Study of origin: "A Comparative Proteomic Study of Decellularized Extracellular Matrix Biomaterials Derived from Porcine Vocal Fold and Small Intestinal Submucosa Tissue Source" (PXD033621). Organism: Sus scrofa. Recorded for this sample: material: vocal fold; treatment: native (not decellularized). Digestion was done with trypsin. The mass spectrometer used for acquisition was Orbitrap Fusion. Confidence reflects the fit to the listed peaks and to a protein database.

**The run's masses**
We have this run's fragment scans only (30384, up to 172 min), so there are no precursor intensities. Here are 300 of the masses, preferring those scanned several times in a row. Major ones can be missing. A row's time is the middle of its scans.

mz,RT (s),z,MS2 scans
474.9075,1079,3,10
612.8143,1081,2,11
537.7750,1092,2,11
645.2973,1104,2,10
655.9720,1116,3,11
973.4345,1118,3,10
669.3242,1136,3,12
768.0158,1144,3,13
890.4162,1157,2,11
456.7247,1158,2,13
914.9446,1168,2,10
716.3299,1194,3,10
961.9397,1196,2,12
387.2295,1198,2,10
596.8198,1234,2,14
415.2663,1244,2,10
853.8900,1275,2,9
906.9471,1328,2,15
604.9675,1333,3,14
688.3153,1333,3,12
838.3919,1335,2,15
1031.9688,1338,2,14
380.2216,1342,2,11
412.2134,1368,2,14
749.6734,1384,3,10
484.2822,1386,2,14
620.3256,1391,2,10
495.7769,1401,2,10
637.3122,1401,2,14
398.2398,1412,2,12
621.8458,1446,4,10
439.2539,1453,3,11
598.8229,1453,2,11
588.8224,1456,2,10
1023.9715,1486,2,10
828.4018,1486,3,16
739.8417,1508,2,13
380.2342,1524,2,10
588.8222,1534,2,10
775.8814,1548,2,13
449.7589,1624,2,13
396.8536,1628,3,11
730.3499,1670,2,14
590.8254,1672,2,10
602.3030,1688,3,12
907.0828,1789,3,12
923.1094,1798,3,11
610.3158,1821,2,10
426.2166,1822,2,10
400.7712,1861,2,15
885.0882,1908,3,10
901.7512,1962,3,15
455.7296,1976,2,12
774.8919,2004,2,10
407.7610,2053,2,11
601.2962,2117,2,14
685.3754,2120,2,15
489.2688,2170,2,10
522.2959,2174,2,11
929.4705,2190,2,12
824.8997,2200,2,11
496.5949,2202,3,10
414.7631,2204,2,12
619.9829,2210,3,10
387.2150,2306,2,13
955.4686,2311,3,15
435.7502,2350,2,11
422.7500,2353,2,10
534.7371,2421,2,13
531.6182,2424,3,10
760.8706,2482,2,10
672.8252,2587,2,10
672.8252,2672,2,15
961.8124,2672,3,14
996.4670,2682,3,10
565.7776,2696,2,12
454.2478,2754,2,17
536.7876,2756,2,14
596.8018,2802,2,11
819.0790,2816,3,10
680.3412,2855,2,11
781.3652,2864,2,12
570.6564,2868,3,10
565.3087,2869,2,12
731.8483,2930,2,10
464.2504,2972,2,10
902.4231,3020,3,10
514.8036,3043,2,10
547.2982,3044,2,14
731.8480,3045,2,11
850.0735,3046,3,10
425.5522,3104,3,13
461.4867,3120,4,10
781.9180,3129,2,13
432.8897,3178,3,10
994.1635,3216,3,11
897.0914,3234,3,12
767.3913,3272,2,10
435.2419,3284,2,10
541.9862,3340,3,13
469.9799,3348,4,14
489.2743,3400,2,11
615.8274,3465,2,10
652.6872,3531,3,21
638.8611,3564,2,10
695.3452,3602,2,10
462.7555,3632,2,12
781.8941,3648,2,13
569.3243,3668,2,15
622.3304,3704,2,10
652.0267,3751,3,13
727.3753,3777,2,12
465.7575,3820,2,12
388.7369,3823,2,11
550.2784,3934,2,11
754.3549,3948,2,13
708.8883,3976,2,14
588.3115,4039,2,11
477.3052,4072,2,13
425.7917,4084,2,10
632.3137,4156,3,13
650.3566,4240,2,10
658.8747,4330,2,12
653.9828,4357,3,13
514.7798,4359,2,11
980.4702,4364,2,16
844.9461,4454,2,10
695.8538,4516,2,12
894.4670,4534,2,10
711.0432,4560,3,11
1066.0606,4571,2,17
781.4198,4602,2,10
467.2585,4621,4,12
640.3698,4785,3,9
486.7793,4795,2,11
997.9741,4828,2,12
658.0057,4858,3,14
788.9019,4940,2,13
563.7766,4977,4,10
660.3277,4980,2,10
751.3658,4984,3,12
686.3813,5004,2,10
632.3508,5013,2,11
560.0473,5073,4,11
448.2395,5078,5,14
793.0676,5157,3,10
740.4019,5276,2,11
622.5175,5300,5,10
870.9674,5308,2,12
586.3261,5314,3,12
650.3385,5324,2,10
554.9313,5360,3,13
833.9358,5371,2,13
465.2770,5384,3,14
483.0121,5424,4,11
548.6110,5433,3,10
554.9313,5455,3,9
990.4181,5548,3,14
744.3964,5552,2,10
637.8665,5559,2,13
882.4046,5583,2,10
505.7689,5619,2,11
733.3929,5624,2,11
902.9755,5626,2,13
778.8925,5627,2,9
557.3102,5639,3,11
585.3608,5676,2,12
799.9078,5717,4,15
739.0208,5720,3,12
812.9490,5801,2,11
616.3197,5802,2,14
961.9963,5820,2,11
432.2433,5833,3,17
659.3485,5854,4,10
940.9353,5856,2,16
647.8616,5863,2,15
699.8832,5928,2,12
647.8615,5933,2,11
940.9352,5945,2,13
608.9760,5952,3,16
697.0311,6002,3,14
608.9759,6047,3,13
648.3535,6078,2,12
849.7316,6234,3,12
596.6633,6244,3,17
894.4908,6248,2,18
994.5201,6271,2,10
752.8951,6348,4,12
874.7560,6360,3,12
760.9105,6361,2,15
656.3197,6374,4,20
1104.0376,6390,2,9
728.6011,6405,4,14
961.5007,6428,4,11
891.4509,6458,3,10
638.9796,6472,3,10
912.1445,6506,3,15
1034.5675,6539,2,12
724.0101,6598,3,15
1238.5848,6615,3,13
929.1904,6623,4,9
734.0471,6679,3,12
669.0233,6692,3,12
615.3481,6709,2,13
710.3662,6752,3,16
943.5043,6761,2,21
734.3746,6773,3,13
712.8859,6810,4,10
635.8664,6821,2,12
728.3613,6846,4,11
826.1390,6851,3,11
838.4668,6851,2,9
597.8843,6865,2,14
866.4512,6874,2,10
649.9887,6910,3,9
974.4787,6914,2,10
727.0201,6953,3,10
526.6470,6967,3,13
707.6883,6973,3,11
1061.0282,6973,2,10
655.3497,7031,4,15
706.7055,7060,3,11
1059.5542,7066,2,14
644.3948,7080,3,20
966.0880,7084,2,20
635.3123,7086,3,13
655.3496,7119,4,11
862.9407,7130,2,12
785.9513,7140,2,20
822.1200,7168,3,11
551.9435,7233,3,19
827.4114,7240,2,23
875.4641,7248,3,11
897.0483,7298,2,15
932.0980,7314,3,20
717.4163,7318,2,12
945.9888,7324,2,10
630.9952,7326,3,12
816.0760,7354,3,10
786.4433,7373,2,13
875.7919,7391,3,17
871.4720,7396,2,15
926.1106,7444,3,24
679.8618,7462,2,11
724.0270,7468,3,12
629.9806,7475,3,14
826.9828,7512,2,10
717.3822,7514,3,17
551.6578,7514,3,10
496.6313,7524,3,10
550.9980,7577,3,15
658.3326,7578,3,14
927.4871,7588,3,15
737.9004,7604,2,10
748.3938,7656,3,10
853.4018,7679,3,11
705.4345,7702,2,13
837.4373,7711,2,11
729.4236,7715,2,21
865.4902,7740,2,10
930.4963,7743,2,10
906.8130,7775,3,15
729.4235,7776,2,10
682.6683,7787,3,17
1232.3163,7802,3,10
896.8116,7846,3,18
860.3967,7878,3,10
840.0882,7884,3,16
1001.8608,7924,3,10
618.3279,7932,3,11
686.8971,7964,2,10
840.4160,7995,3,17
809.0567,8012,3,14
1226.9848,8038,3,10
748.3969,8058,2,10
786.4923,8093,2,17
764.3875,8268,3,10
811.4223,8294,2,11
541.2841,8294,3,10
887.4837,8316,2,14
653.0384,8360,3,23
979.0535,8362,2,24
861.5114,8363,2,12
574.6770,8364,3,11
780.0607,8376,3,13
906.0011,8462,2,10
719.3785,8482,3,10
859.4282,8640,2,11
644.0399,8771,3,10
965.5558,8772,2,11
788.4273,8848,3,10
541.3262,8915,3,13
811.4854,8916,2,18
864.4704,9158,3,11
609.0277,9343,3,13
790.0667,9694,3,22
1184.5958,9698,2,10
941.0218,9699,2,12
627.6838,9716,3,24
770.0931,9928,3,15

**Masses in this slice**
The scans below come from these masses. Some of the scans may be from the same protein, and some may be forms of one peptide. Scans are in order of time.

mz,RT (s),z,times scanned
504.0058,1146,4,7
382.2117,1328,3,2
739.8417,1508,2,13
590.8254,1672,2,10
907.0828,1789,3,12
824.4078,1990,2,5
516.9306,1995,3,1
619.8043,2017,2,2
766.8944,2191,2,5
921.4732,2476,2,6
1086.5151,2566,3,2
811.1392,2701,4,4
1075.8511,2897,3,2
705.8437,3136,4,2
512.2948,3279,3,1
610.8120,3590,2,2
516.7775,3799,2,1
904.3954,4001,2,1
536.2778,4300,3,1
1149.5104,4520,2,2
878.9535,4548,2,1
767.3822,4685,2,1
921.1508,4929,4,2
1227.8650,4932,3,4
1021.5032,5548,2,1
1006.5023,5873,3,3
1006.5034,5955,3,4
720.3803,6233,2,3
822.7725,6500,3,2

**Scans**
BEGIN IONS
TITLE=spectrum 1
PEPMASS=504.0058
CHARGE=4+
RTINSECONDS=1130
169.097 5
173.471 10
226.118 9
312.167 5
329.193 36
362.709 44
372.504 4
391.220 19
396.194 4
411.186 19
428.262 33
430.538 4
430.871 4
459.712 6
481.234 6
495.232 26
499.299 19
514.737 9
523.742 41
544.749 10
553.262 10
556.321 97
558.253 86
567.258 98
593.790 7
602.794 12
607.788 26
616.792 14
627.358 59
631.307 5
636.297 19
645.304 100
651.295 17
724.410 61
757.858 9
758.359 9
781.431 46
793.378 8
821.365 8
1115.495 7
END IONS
Interpretation: HGNRGEP[Oxidation]GPAGSVGPAGAVGPR, 75%
Identified fragments: b14^2+ (645.304); b12^2+ (567.258); y6 (556.321); b12-18^2+ (558.253); y8 (724.410); y7 (627.358); y9 (781.431); y8^2+ (362.709); b11^2+ (523.742); y3 (329.193); y4 (428.262); b10^2+ (495.232); b13-18^2+ (607.788); y5 (499.299); b14-18^2+ (636.297); b8^2+ (411.186); y9^2+ (391.220); b6 (651.295); b13^2+ (616.792); b17^2+ iso1 (758.359); b17^2+ (757.858); int(GPA) (226.118); b11-18^2+ (514.737); b8 (821.365); b18^2+ (793.378); b12-18 (1115.495); b9^2+ (459.712); int(PA) (169.097); y3-17 (312.167); b14^3+ iso1 (430.871); b14^3+ (430.538)

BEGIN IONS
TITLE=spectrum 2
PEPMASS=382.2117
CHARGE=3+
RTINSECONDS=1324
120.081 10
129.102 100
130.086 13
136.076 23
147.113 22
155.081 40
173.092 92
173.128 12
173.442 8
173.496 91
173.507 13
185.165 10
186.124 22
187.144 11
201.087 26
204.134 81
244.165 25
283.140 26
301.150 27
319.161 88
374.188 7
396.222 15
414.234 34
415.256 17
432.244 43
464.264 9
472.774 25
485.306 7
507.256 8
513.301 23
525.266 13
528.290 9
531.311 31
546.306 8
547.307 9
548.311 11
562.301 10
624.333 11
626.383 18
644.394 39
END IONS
Interpretation: AEEAKIVQEK, 60%
Identified fragments: y1-18 (129.102); a2 (173.092); b2 (201.087); y8^2+ (472.774); y1 (147.113); y1-17 (130.086); b6-18 (624.333); y9-18^2+ (528.290); y8-17^2+ (464.264)

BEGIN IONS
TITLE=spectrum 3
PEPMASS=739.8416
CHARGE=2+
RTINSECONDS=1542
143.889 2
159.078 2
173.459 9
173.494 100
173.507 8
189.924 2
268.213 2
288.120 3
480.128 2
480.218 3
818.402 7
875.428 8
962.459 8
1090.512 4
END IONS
Interpretation: TGETGASGPP[Oxidation]GFAGEK, 35%
Identified fragments: y10 (962.459); y9 (875.428); y8 (818.402); y12 (1090.512); b3 (288.120); b2 (159.078)

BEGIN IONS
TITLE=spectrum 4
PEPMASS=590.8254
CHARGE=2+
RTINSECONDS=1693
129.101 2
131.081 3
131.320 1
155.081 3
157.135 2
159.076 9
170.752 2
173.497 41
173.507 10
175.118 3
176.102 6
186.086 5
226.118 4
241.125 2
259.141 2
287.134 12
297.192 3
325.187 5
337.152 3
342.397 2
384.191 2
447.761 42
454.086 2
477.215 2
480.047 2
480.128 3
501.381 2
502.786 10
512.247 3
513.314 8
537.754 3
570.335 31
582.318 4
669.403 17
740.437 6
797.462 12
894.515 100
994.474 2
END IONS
Interpretation: TGQPGAVGPAGIR, 99%
Identified fragments: y10 (894.515); y10^2+ (447.761); y6 (570.335); y7 (669.403); y9 (797.462); b3 (287.134); b2 (159.076); y5 (513.314); y8 (740.437); int(PGAV) (325.187); int(GQ) (186.086); int(QP) (226.118); precursor-17^2+ (582.318); b6 (512.247); y1 (175.118); a2 (131.081); int(PG) (155.081); b4 (384.191); a3 (259.141)

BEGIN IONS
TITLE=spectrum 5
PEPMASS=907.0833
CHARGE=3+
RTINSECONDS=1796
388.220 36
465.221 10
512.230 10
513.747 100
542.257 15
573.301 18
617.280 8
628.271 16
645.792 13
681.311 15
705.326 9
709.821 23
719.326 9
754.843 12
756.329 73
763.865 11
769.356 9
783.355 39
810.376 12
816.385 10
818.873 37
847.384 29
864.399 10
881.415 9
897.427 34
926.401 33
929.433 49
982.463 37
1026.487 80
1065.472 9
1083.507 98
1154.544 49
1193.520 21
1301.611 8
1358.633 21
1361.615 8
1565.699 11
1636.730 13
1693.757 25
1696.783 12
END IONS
Interpretation: no confident match

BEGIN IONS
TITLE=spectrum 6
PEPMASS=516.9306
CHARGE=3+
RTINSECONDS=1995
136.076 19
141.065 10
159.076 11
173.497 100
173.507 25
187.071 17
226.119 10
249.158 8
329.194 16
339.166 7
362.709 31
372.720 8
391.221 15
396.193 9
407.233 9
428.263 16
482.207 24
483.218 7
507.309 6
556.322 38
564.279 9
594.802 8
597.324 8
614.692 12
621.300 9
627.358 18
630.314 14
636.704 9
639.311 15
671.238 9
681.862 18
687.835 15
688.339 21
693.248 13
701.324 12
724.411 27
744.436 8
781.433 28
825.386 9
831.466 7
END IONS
Interpretation: GEP[Oxidation]GPAGSVGPAGAVGPR, 35%
Identified fragments: y6 (556.322); y8^2+ (362.709); y9 (781.433); y8 (724.411); y7 (627.358); y16^2+ (681.862); b2 (187.071); y4 (428.263); y3 (329.194); y9^2+ (391.221); a2 (159.076); int(GPA) (226.119); int(P[Oxidation]GPA) (339.166); int(P[Oxidation]GPAGS) (483.218)

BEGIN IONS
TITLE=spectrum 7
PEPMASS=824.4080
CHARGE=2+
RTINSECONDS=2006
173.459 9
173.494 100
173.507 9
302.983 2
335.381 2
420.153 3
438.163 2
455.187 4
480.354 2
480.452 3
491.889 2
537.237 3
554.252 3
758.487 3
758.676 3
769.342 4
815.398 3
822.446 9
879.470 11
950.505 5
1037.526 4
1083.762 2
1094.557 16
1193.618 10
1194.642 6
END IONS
Interpretation: GPNGEVGSAGPP[Oxidation]GPP[Oxidation]GLR, 30%
Identified fragments: y12 (1094.557); y9 (879.470); y13 (1193.618); y8 (822.446); y10 (950.505); b5 (455.187); y11 (1037.526); b9 (769.342); b6-17 (537.237); precursor-18^2+ (815.398); b6 (554.252); b5-17 (438.163)

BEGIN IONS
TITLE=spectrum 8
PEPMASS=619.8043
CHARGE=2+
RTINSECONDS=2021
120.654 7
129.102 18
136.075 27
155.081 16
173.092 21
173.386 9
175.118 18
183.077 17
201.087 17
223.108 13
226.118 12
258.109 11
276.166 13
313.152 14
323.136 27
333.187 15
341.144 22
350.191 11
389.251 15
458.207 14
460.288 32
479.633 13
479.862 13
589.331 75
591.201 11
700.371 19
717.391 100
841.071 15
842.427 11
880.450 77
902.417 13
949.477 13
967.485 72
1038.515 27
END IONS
Interpretation: EAASYQEALTR, 99%
Identified fragments: y6 (717.391); y7 (880.450); y5 (589.331); y8 (967.485); y4 (460.288); Y immonium (136.075); y9 (1038.515); b4-18 (341.144); a2 (173.092); y1 (175.118); b2-18 (183.077); b2 (201.087); y3 (389.251); y8-18 (949.477); y2 (276.166); y6-18^2+ (350.191); int(QE) (258.109)

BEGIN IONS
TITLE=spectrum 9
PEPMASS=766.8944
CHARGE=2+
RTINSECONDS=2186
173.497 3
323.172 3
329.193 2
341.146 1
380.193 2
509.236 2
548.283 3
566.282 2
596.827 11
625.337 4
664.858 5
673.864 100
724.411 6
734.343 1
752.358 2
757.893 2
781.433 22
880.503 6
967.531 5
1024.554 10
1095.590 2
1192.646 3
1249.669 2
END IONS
Interpretation: GEPGPAGSVGPAGAVGPR, 99%
Identified fragments: y16^2+ (673.864); y9 (781.433); y14^2+ (596.827); y12 (1024.554); y10 (880.503); y8 (724.411); y16-18^2+ (664.858); y11 (967.531); y15^2+ (625.337); int(PGPA) (323.172); y14 (1192.646); y15 (1249.669); int(PGPAG) (380.193); y3 (329.193); b9 (752.358); precursor-18^2+ (757.893); b6 (509.236); y13 (1095.590); b9-18 (734.343); b4 (341.146)

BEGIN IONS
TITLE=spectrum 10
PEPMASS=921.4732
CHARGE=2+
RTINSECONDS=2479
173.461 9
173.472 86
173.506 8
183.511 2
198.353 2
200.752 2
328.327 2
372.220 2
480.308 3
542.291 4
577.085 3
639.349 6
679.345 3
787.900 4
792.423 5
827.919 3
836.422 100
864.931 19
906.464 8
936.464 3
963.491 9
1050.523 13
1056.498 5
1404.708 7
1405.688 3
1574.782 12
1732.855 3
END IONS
Interpretation: IGPP[Oxidation]GPSGISGPP[Oxidation]GPP[Oxidation]GPAGK, 70%
Identified fragments: y19^2+ (836.422); y20^2+ (864.931); y12 (1050.523); y18 (1574.782); y11 (963.491); y10 (906.464); y16 (1404.708); y7 (639.349); b9 (792.423); y6 (542.291); y18^2+ (787.900); b11 (936.464); y19-17^2+ (827.919); b8 (679.345); y4 (372.220)

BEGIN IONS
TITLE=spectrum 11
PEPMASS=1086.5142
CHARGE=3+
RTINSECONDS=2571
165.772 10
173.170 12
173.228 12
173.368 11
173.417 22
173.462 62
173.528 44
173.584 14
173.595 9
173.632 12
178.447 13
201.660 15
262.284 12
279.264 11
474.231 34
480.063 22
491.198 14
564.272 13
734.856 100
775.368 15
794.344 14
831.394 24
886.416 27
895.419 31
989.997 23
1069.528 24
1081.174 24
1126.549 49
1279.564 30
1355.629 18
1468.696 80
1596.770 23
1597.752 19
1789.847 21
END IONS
Interpretation: GPSGP[Oxidation]P[Oxidation]GPDGNKGEP[Oxidation]GVLGAP[Oxidation]GTAGPSGPSGLP[Oxidation]GER, 10% / GPSGPP[Oxidation]GP[Oxidation]DGNKGEP[Oxidation]GVLGAP[Oxidation]GTAGPSGPSGLP[Oxidation]GER, 10% / GP[Oxidation]SGPP[Oxidation]GPDGNKGEP[Oxidation]GVLGAP[Oxidation]GTAGPSGPSGLP[Oxidation]GER, 10%
Positional isomers that this scan does not fully resolve.
Identified fragments (top candidate): y16^2+ (734.856); y16 (1468.696); y12 (1126.549); y4 (474.231); b20^2+ (895.419); b14 (1279.564); b20-18^2+ (886.416); b18^2+ (831.394); y11 (1069.528); y18 (1596.770); y22^2+ (989.997); b20 (1789.847); y15 (1355.629); b9 (794.344)

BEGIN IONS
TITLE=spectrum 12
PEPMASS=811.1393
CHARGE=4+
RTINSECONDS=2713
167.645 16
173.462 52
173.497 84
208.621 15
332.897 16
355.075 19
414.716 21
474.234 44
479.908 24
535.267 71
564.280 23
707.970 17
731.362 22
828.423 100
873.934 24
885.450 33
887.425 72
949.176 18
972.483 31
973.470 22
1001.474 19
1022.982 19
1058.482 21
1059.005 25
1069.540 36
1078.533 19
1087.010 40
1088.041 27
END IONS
Interpretation: GPSGPP[Oxidation]GPDGNKGEP[Oxidation]GVLGAP[Oxidation]GTAGPSGPSGLP[Oxidation]GER, 25%
Identified fragments: y8 (828.423); b20^2+ (887.425); y11^2+ (535.267); y4 (474.234); b25^2+ (1087.010); y11 (1069.540); y9 (885.450); y10 (972.483); y7 (731.362); b24^2+ (1058.482); y8^2+ (414.716); b23^2+ (1022.982)

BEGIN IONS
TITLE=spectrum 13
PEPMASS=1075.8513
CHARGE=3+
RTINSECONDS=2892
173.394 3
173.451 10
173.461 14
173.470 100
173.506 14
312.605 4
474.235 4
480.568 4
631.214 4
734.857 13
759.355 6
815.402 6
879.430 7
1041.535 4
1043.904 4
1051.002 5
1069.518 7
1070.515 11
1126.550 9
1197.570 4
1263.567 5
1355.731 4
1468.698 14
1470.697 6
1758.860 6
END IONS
Interpretation: GPSGPP[Oxidation]GPDGNKGEPGVLGAP[Oxidation]GTAGPSGPSGLP[Oxidation]GER, 30%
Identified fragments: y16 (1468.698); y16^2+ (734.857); b25-17^2+ (1070.515); y12 (1126.550); b20^2+ (879.430); y11 (1069.518); b18^2+ (815.402); b14 (1263.567); y4 (474.235); y13 (1197.570)

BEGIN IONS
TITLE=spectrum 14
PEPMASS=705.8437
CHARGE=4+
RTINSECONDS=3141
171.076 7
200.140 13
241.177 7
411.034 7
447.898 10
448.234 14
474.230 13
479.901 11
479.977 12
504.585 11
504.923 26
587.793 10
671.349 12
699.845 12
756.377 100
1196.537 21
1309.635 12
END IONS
Interpretation: GEQGPAGPP[Oxidation]GFQGLP[Oxidation]GPAGTAGEVGKP[Oxidation]GER, 35%
Identified fragments: y16^2+ (756.377); b13 (1196.537); y14^3+ iso1 (448.234); y4 (474.230); y15^2+ (699.845); b14 (1309.635); y14^2+ (671.349); y16^3+ (504.585); y14^3+ (447.898); int(P[Oxidation]G) (171.076)

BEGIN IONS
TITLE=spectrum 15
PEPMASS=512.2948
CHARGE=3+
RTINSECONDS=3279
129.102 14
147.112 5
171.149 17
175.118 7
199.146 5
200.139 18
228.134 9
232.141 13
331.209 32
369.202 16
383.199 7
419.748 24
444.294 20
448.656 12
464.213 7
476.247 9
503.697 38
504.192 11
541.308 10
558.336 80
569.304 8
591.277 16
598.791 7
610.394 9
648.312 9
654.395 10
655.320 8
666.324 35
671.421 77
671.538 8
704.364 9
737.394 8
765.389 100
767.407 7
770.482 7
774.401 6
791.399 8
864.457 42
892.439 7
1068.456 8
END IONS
Interpretation: VVEHSNVVINLVGR, 99%
Identified fragments: b7 (765.389); y5 (558.336); y6 (671.421); b8 (864.457); b6 (666.324); y3 (331.209); y4 (444.294); int(IN-28) (200.139); a2 (171.149); y2 (232.141); y5-17 (541.308); y6-17 (654.395); b6-18 (648.312); int(IN) (228.134); a7 (737.394); y1 (175.118); b7^2+ (383.199); y7 (770.482); b2 (199.146)

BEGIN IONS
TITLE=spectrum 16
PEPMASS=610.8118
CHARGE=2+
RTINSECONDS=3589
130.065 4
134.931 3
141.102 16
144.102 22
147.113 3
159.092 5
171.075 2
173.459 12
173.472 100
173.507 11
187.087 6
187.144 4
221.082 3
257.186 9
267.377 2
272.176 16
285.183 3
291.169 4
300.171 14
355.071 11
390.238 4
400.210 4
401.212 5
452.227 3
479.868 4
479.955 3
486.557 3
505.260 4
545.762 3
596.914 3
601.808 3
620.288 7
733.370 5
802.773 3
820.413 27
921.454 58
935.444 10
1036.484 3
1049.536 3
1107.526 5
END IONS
Interpretation: IWTSIDDVGSK, 99%
Identified fragments: y9 (921.454); y8 (820.413); a2 (272.176); b2 (300.171); y6 (620.288); W immonium (159.092); y10 (1107.526); y7 (733.370); b3 (401.212); y5 (505.260); y4 (390.238); y3 (291.169); y9-18^2+ (452.227); y1 (147.113); precursor-18^2+ (601.808); y10-17^2+ (545.762)

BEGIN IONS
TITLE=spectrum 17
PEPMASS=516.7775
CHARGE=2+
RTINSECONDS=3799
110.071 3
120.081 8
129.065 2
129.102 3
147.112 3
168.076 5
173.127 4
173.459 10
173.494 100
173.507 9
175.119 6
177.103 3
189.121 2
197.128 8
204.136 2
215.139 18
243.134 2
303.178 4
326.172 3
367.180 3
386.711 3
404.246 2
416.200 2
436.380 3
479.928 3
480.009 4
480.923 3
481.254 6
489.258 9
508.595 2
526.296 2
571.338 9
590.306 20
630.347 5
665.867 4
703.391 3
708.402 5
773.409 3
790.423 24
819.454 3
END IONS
Interpretation: EISLTWQR, 65% / ELSLTWQR, 30%
Leucine and isoleucine cannot be told apart here.
Identified fragments (top candidate): y6 (790.423); y4 (590.306); a2 (215.139); y3 (489.258); y1 (175.119); y2 (303.178); y5 (703.391); y6-18^2+ (386.711); b2 (243.134)

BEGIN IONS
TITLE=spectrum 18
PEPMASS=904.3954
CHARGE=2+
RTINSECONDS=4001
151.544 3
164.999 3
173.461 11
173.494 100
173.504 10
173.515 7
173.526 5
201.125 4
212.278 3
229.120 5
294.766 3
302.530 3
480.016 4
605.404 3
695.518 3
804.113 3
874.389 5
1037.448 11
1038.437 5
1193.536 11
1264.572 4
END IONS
Interpretation: VEAEDAGVYYC[Carboxymethyl]QQFK, 90%
Identified fragments: y7 (1037.448); y9 (1193.536); y6 (874.389); b2 (229.120); y10 (1264.572); a2 (201.125)

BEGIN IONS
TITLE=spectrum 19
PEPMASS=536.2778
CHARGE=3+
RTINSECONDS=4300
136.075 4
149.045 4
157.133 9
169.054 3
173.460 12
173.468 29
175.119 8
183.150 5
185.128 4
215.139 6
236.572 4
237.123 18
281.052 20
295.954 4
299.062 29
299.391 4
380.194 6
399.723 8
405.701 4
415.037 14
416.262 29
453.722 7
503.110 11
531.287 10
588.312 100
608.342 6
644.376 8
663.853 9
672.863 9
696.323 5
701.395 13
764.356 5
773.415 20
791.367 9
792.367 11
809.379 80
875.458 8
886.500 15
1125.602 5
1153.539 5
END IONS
Interpretation: ELHLSDNPLGDAGLR, 99%
Identified fragments: y6 (588.312); b7 (809.379); y4 (416.262); y7 (701.395); y5 (531.287); b7-18 (791.367); y1 (175.119); b8^2+ (453.722); b3 (380.194); a2 (215.139)

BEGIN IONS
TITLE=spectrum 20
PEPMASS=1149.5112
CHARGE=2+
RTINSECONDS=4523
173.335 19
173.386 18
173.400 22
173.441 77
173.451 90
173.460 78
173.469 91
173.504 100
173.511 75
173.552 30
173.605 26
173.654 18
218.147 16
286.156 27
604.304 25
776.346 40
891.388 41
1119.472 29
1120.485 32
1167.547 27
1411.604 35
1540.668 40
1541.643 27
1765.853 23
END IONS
Interpretation: VWTSGQVEEYDLDGDDINSR, 90%
Identified fragments: y8 (891.388); y7 (776.346); y13 (1540.668); y12 (1411.604); y10 iso1 (1120.485); y10 (1119.472); b2 (286.156); y5 (604.304)

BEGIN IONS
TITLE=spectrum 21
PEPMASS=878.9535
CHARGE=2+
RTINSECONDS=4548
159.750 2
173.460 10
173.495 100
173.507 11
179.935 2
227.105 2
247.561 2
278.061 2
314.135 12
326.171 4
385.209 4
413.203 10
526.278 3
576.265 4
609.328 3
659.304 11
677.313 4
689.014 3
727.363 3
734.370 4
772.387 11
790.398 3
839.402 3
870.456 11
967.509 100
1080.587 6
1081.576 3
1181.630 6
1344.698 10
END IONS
Interpretation: SPEVYTLPPPAEELSK, 90%
Identified fragments: y9 (967.509); b3 (314.135); y8 (870.456); b7-18 (772.387); b6-18 (659.304); y12 (1344.698); b4 (413.203); y11 (1181.630); y10 (1080.587); int(PEV) (326.171); b6 (677.313); a4 (385.209); b5 (576.265); b7 (790.398)

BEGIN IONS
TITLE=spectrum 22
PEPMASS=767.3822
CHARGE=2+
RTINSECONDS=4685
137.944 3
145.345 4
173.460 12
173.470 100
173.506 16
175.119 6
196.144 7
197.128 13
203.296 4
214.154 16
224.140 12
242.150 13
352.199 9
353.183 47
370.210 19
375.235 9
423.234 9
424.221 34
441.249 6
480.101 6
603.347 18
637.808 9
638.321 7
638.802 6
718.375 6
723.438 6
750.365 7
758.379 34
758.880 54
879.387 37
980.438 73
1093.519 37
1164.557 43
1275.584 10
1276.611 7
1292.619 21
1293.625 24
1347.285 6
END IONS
Interpretation: QLQALTC[Carboxymethyl]DVESLR, 99%
Identified fragments: y8 (980.438); precursor-18^2+ iso1 (758.880); b3-17 (353.183); y10 (1164.557); y7 (879.387); y9 (1093.519); b4-17 (424.221); precursor-18^2+ (758.379); y11 iso1 (1293.625); y11 (1292.619); b3 (370.210); y5 (603.347); a2 (214.154); b2 (242.150); b2-18 (224.140); y11-17 (1275.584); y11-18^2+ (637.808); b4-18 (423.234); b3-18 (352.199); y3 (375.235); b4 (441.249); y1 (175.119); y6 (718.375)

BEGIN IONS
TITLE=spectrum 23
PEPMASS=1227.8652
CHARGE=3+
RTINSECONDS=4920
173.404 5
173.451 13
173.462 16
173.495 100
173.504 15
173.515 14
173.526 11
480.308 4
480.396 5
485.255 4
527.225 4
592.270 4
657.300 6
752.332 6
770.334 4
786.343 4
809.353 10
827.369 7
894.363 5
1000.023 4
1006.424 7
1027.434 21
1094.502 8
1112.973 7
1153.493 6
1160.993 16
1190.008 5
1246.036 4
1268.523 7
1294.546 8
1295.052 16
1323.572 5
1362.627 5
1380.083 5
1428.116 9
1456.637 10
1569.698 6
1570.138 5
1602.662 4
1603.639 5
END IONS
Interpretation: GSQGSQGPAGPP[Oxidation]GPP[Oxidation]GP[Oxidation]PGP[Oxidation]PGPSGGGYDFGYEGDFYR, 10% / GSQGSQGPAGP[Oxidation]PGPP[Oxidation]GPP[Oxidation]GP[Oxidation]PGPSGGGYDFGYEGDFYR, 10% / GSQGSQGPAGP[Oxidation]PGPP[Oxidation]GP[Oxidation]PGPP[Oxidation]GPSGGGYDFGYEGDFYR, 10%
Positional isomers that this scan does not fully resolve.
Identified fragments (top candidate): y19^2+ (1027.434); y22^2+ (1160.993); y25^2+ iso1 (1295.052); b10-18 (809.353); y29^2+ (1456.637); y28^2+ (1428.116); y25^2+ (1294.546); b13 (1094.502); y10 (1268.523); y8 (1006.424); b10 (827.369); b9-18 (752.332); y5 (657.300); y9 (1153.493); y24^2+ (1246.036); b6-18 (527.225); b9 (770.334); y6 (786.343); y3 (485.255); y14 (1602.662)

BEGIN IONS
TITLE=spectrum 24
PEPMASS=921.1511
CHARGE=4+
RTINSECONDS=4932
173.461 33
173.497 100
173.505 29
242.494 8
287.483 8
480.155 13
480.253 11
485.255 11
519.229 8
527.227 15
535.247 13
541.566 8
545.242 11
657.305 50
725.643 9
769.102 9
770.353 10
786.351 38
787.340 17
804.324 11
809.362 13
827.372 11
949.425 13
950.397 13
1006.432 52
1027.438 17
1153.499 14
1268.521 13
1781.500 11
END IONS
Interpretation: GSQGSQGPAGP[Oxidation]P[Oxidation]GPP[Oxidation]GPPGP[Oxidation]PGPSGGGYDFGYEGDFYR, 5% / GSQGSQGPAGP[Oxidation]P[Oxidation]GPPGPP[Oxidation]GP[Oxidation]PGPSGGGYDFGYEGDFYR, 5% / GSQGSQGPAGP[Oxidation]P[Oxidation]GP[Oxidation]PGPPGPP[Oxidation]GPSGGGYDFGYEGDFYR, 5% / GSQGSQGPAGPP[Oxidation]GP[Oxidation]P[Oxidation]GPPGP[Oxidation]PGPSGGGYDFGYEGDFYR, 5%
Positional isomers that this scan does not fully resolve.
Identified fragments (top candidate): y8 (1006.432); y5 (657.305); y6 (786.351); y19^2+ (1027.438); b6-18 (527.227); y9 (1153.499); b10-18 (809.362); y7 (949.425); y10 (1268.521); b6 (545.242); b10 (827.372); y3 (485.255); b9 (770.353)

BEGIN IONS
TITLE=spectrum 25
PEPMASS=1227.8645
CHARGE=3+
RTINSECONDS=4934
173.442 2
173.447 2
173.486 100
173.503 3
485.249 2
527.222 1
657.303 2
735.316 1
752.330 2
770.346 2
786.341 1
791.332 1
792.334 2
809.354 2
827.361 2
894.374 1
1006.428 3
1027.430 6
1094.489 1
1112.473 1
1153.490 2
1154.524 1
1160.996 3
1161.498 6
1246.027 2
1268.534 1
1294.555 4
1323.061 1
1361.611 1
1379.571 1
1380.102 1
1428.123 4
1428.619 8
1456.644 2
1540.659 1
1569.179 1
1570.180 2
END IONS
Interpretation: GSQGSQGPAGPP[Oxidation]GPP[Oxidation]GPP[Oxidation]GPP[Oxidation]GPSGGGYDFGYEGDFYR, 35%
Identified fragments: y28^2+ iso1 (1428.619); y22^2+ iso1 (1161.498); y19^2+ (1027.430); y28^2+ (1428.123); y25^2+ (1294.555); y22^2+ (1160.996); y8 (1006.428); y9 (1153.490); y29^2+ (1456.644); y5 (657.303); b9 (770.346); b10-18 (809.354); b10 (827.361); y3 (485.249); b9-18 (752.330); y24^2+ (1246.027); b16 (1361.611); b13 (1094.489); y32^2+ (1569.179); y27^2+ (1379.571); y21^2+ (1112.473); y26^2+ (1323.061); y10 (1268.534); y31^2+ (1540.659); y6 (786.341); b6-18 (527.222)

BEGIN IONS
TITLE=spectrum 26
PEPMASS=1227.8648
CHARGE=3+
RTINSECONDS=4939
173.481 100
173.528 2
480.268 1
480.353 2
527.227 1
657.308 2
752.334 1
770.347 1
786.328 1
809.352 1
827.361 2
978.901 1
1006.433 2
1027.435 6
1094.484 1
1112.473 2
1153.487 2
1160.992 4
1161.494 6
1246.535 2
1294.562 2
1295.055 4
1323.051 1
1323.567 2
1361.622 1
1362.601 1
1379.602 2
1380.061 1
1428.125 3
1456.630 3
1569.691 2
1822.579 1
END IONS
Interpretation: GSQGSQGPAGPP[Oxidation]GPP[Oxidation]GPP[Oxidation]GPP[Oxidation]GPSGGGYDFGYEGDFYR, 35%
Identified fragments: y19^2+ (1027.435); y22^2+ iso1 (1161.494); y22^2+ (1160.992); y25^2+ iso1 (1295.055); y29^2+ (1456.630); y28^2+ (1428.125); b10 (827.361); y8 (1006.433); y9 (1153.487); y21^2+ (1112.473); y27^2+ (1379.602); y25^2+ (1294.562); y5 (657.308); b13 (1094.484); b16 (1361.622); b9-18 (752.334); b6-18 (527.227); y18^2+ (978.901); b9 (770.347); y6 (786.328); b10-18 (809.352); y26^2+ (1323.051)

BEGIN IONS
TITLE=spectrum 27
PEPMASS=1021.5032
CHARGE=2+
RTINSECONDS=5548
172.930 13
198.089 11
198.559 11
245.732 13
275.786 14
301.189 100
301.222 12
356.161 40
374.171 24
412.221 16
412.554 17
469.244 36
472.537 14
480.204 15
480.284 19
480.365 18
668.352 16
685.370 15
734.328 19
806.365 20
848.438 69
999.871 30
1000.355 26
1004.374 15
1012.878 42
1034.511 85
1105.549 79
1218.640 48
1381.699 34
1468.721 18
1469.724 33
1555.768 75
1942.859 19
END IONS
Interpretation: ASQSISSYLAWYQQQPGK, 99%
Identified fragments: y3 (301.189); y8 (1034.511); y9 (1105.549); y13 (1555.768); y7 (848.438); y10 (1218.640); b4-18 (356.161); b5-18 (469.244); y11 (1381.699); b4 (374.171); b8-18 (806.365); y12 (1468.721); y4-17 (412.221); y6-17 (668.352); y6 (685.370)

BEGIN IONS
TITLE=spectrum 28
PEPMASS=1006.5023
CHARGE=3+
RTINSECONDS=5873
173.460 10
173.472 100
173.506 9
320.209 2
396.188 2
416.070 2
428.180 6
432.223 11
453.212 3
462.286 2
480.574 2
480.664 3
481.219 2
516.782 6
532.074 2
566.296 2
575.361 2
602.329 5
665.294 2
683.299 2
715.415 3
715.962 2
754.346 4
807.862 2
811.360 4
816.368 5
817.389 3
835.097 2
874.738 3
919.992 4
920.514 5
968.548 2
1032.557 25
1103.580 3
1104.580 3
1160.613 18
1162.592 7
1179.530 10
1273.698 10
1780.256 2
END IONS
Interpretation: GPSGEPGTAGPP[Oxidation]GTP[Oxidation]GPQGILGAP[Oxidation]GFLGLP[Oxidation]GSR, 35%
Identified fragments: y10 (1032.557); y12 (1160.613); y4 (432.223); b14 (1179.530); y13 (1273.698); y10^2+ (516.782); b5 (428.180); y6 (602.329); b10 (811.360); y19^2+ (919.992); b9 (754.346); y11 iso1 (1104.580); int(P[Oxidation]GPQG) (453.212); y11 (1103.580); y7 (715.415); b8-18 (665.294); int(P[Oxidation]GPQ) (396.188); b8 (683.299); int(P[Oxidation]GPQGI) (566.296)

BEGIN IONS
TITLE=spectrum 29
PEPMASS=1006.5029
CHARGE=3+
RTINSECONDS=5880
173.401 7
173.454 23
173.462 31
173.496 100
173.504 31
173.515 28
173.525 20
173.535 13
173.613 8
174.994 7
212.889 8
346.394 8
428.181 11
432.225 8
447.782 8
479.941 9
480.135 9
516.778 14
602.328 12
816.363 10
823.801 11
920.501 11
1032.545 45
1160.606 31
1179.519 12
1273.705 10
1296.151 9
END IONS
Interpretation: GPSGEP[Oxidation]GTAGPPGTP[Oxidation]GPQGILGAP[Oxidation]GFLGLP[Oxidation]GSR, 15% / GPSGEPGTAGPP[Oxidation]GTP[Oxidation]GPQGILGAP[Oxidation]GFLGLP[Oxidation]GSR, 15%
Positional isomers that this scan does not fully resolve.
Identified fragments (top candidate): y10 (1032.545); y12 (1160.606); y10^2+ (516.778); b14 (1179.519); y6 (602.328); b5 (428.181); y13 (1273.705); y4 (432.225)

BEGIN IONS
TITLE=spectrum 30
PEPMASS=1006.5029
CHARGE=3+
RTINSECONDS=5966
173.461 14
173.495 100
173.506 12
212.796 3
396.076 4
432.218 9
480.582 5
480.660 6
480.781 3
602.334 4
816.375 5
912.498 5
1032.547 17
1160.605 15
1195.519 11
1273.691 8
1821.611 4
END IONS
Interpretation: GPSGEP[Oxidation]GTAGPP[Oxidation]GTPGPQGILGAP[Oxidation]GFLGLP[Oxidation]GSR, 25%
Identified fragments: y10 (1032.547); y12 (1160.605); b14 (1195.519); y4 (432.218); y13 (1273.691); y6 (602.334)

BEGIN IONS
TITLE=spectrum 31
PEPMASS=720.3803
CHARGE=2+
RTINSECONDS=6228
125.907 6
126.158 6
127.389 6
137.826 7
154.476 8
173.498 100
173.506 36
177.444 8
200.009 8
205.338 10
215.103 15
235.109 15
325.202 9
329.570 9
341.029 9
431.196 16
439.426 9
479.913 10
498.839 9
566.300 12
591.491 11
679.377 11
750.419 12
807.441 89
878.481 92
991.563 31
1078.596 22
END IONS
Interpretation: VDFSLAGALNTGFK, 99%
Identified fragments: y9 (878.481); y8 (807.441); y10 (991.563); y11 (1078.596); b4-18 (431.196); int(FS) (235.109); b2 (215.103); y5 (566.300); y7 (750.419); y6 (679.377)

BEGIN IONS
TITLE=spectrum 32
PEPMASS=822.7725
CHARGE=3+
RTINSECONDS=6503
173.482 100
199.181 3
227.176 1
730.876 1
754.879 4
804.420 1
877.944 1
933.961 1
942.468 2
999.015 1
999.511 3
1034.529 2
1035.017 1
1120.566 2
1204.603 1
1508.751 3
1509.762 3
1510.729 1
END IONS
Interpretation: ILTAALEFVPAHGWTAEAIAEGAK, 90%
Identified fragments: y15^2+ (754.879); y15 iso1 (1509.762); y15 (1508.751); a2 (199.181); y18^2+ (942.468); y22^2+ (1120.566); y20^2+ (1034.529); b2 (227.176); y17^2+ (877.944); y19^2+ (999.015); y18-17^2+ (933.961)

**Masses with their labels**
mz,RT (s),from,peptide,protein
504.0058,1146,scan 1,HGNRGEP[Oxidation]GPAGSVGPAGAVGPR (uncertain),"COL1A2, if the peptide is right"
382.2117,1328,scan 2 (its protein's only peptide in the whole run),AEEAKIVQEK (uncertain),"Pleckstrin homology, MyTH4 and FERM domain containing H1 (A0A8D1FWT2), if the peptide is right (rests on one peptide)"
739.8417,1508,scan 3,TGETGASGPP[Oxidation]GFAGEK (only a guess),"COL1A2, if the peptide is right"
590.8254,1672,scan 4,TGQPGAVGPAGIR,COL1A2
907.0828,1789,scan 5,unknown,-
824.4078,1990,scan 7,GPNGEVGSAGPP[Oxidation]GPP[Oxidation]GLR (only a guess),"COL1A2, if the peptide is right"
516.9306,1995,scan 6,GEP[Oxidation]GPAGSVGPAGAVGPR (only a guess),"COL1A2, if the peptide is right"
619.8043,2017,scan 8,EAASYQEALTR,Glial fibrillary acidic protein (A0A8D0NNR1)
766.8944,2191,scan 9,GEPGPAGSVGPAGAVGPR,COL1A2
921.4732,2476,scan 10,IGPP[Oxidation]GPSGISGPP[Oxidation]GPP[Oxidation]GPAGK (uncertain),"COL1A2, if the peptide is right"
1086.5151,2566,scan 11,GPSGP[Oxidation]P[Oxidation]GPDGNKGEP[Oxidation]GVLGAP[Oxidation]GTAGPSGPSGLP[Oxidation]GER (only a guess),"COL1A2, if the peptide is right"
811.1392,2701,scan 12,GPSGPP[Oxidation]GPDGNKGEP[Oxidation]GVLGAP[Oxidation]GTAGPSGPSGLP[Oxidation]GER (only a guess),"COL1A2, if the peptide is right"
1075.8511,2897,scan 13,GPSGPP[Oxidation]GPDGNKGEPGVLGAP[Oxidation]GTAGPSGPSGLP[Oxidation]GER (only a guess),"COL1A2, if the peptide is right"
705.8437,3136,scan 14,GEQGPAGPP[Oxidation]GFQGLP[Oxidation]GPAGTAGEVGKP[Oxidation]GER (only a guess),"COL1A2, if the peptide is right"
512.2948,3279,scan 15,VVEHSNVVINLVGR,NDUFA9
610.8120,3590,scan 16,IWTSIDDVGSK,BSG
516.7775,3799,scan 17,EISLTWQR (I or L uncertain),SLA-2
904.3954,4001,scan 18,VEAEDAGVYYC[Carboxymethyl]QQFK,Ig-like domain-containing protein (A0A286ZUL8)
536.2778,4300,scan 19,ELHLSDNPLGDAGLR,RNH1
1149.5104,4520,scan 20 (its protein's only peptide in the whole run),VWTSGQVEEYDLDGDDINSR,AQP1 (rests on one peptide)
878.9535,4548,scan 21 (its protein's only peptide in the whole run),SPEVYTLPPPAEELSK,IGHG (rests on one peptide)
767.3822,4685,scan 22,QLQALTC[Carboxymethyl]DVESLR,Glial fibrillary acidic protein (A0A8D0NNR1)
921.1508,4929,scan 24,GSQGSQGPAGP[Oxidation]P[Oxidation]GPP[Oxidation]GPPGP[Oxidation]PGPSGGGYDFGYEGDFYR (only a guess),"COL1A2, if the peptide is right"
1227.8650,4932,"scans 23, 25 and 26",GSQGSQGPAGPP[Oxidation]GPP[Oxidation]GPP[Oxidation]GPP[Oxidation]GPSGGGYDFGYEGDFYR (only a guess),"COL1A2, if the peptide is right"
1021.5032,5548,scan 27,ASQSISSYLAWYQQQPGK,Ig-like domain-containing protein (A0A287AA42)
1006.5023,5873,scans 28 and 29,GPSGEPGTAGPP[Oxidation]GTP[Oxidation]GPQGILGAP[Oxidation]GFLGLP[Oxidation]GSR (only a guess),"COL1A2, if the peptide is right"
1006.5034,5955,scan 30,GPSGEP[Oxidation]GTAGPP[Oxidation]GTPGPQGILGAP[Oxidation]GFLGLP[Oxidation]GSR (only a guess),"COL1A2, if the peptide is right"
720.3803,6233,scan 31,VDFSLAGALNTGFK,Glial fibrillary acidic protein (A0A8D0NNR1)
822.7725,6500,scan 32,ILTAALEFVPAHGWTAEAIAEGAK,Ubiquinone biosynthesis protein (A0A8D1WYD6)

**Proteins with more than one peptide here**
- Scans 4 and 9: 2 peptides of Collagen type I alpha 2 chain (COL1A2, A0A8W4FM91). These scans cover residues 981-998 and 1070-1082 of its 1367 residues. Scans 1, 3, 6, 7, 10, 11, 12, 13, 14, 23, 24, 25, 26, 28, 29 and 30 may belong here too.
- Scans 8, 22 and 31: 3 peptides of Glial fibrillary acidic protein (A0A8D0NNR1). These scans cover residues 46-59, 284-296 and 316-326 of its 480 residues.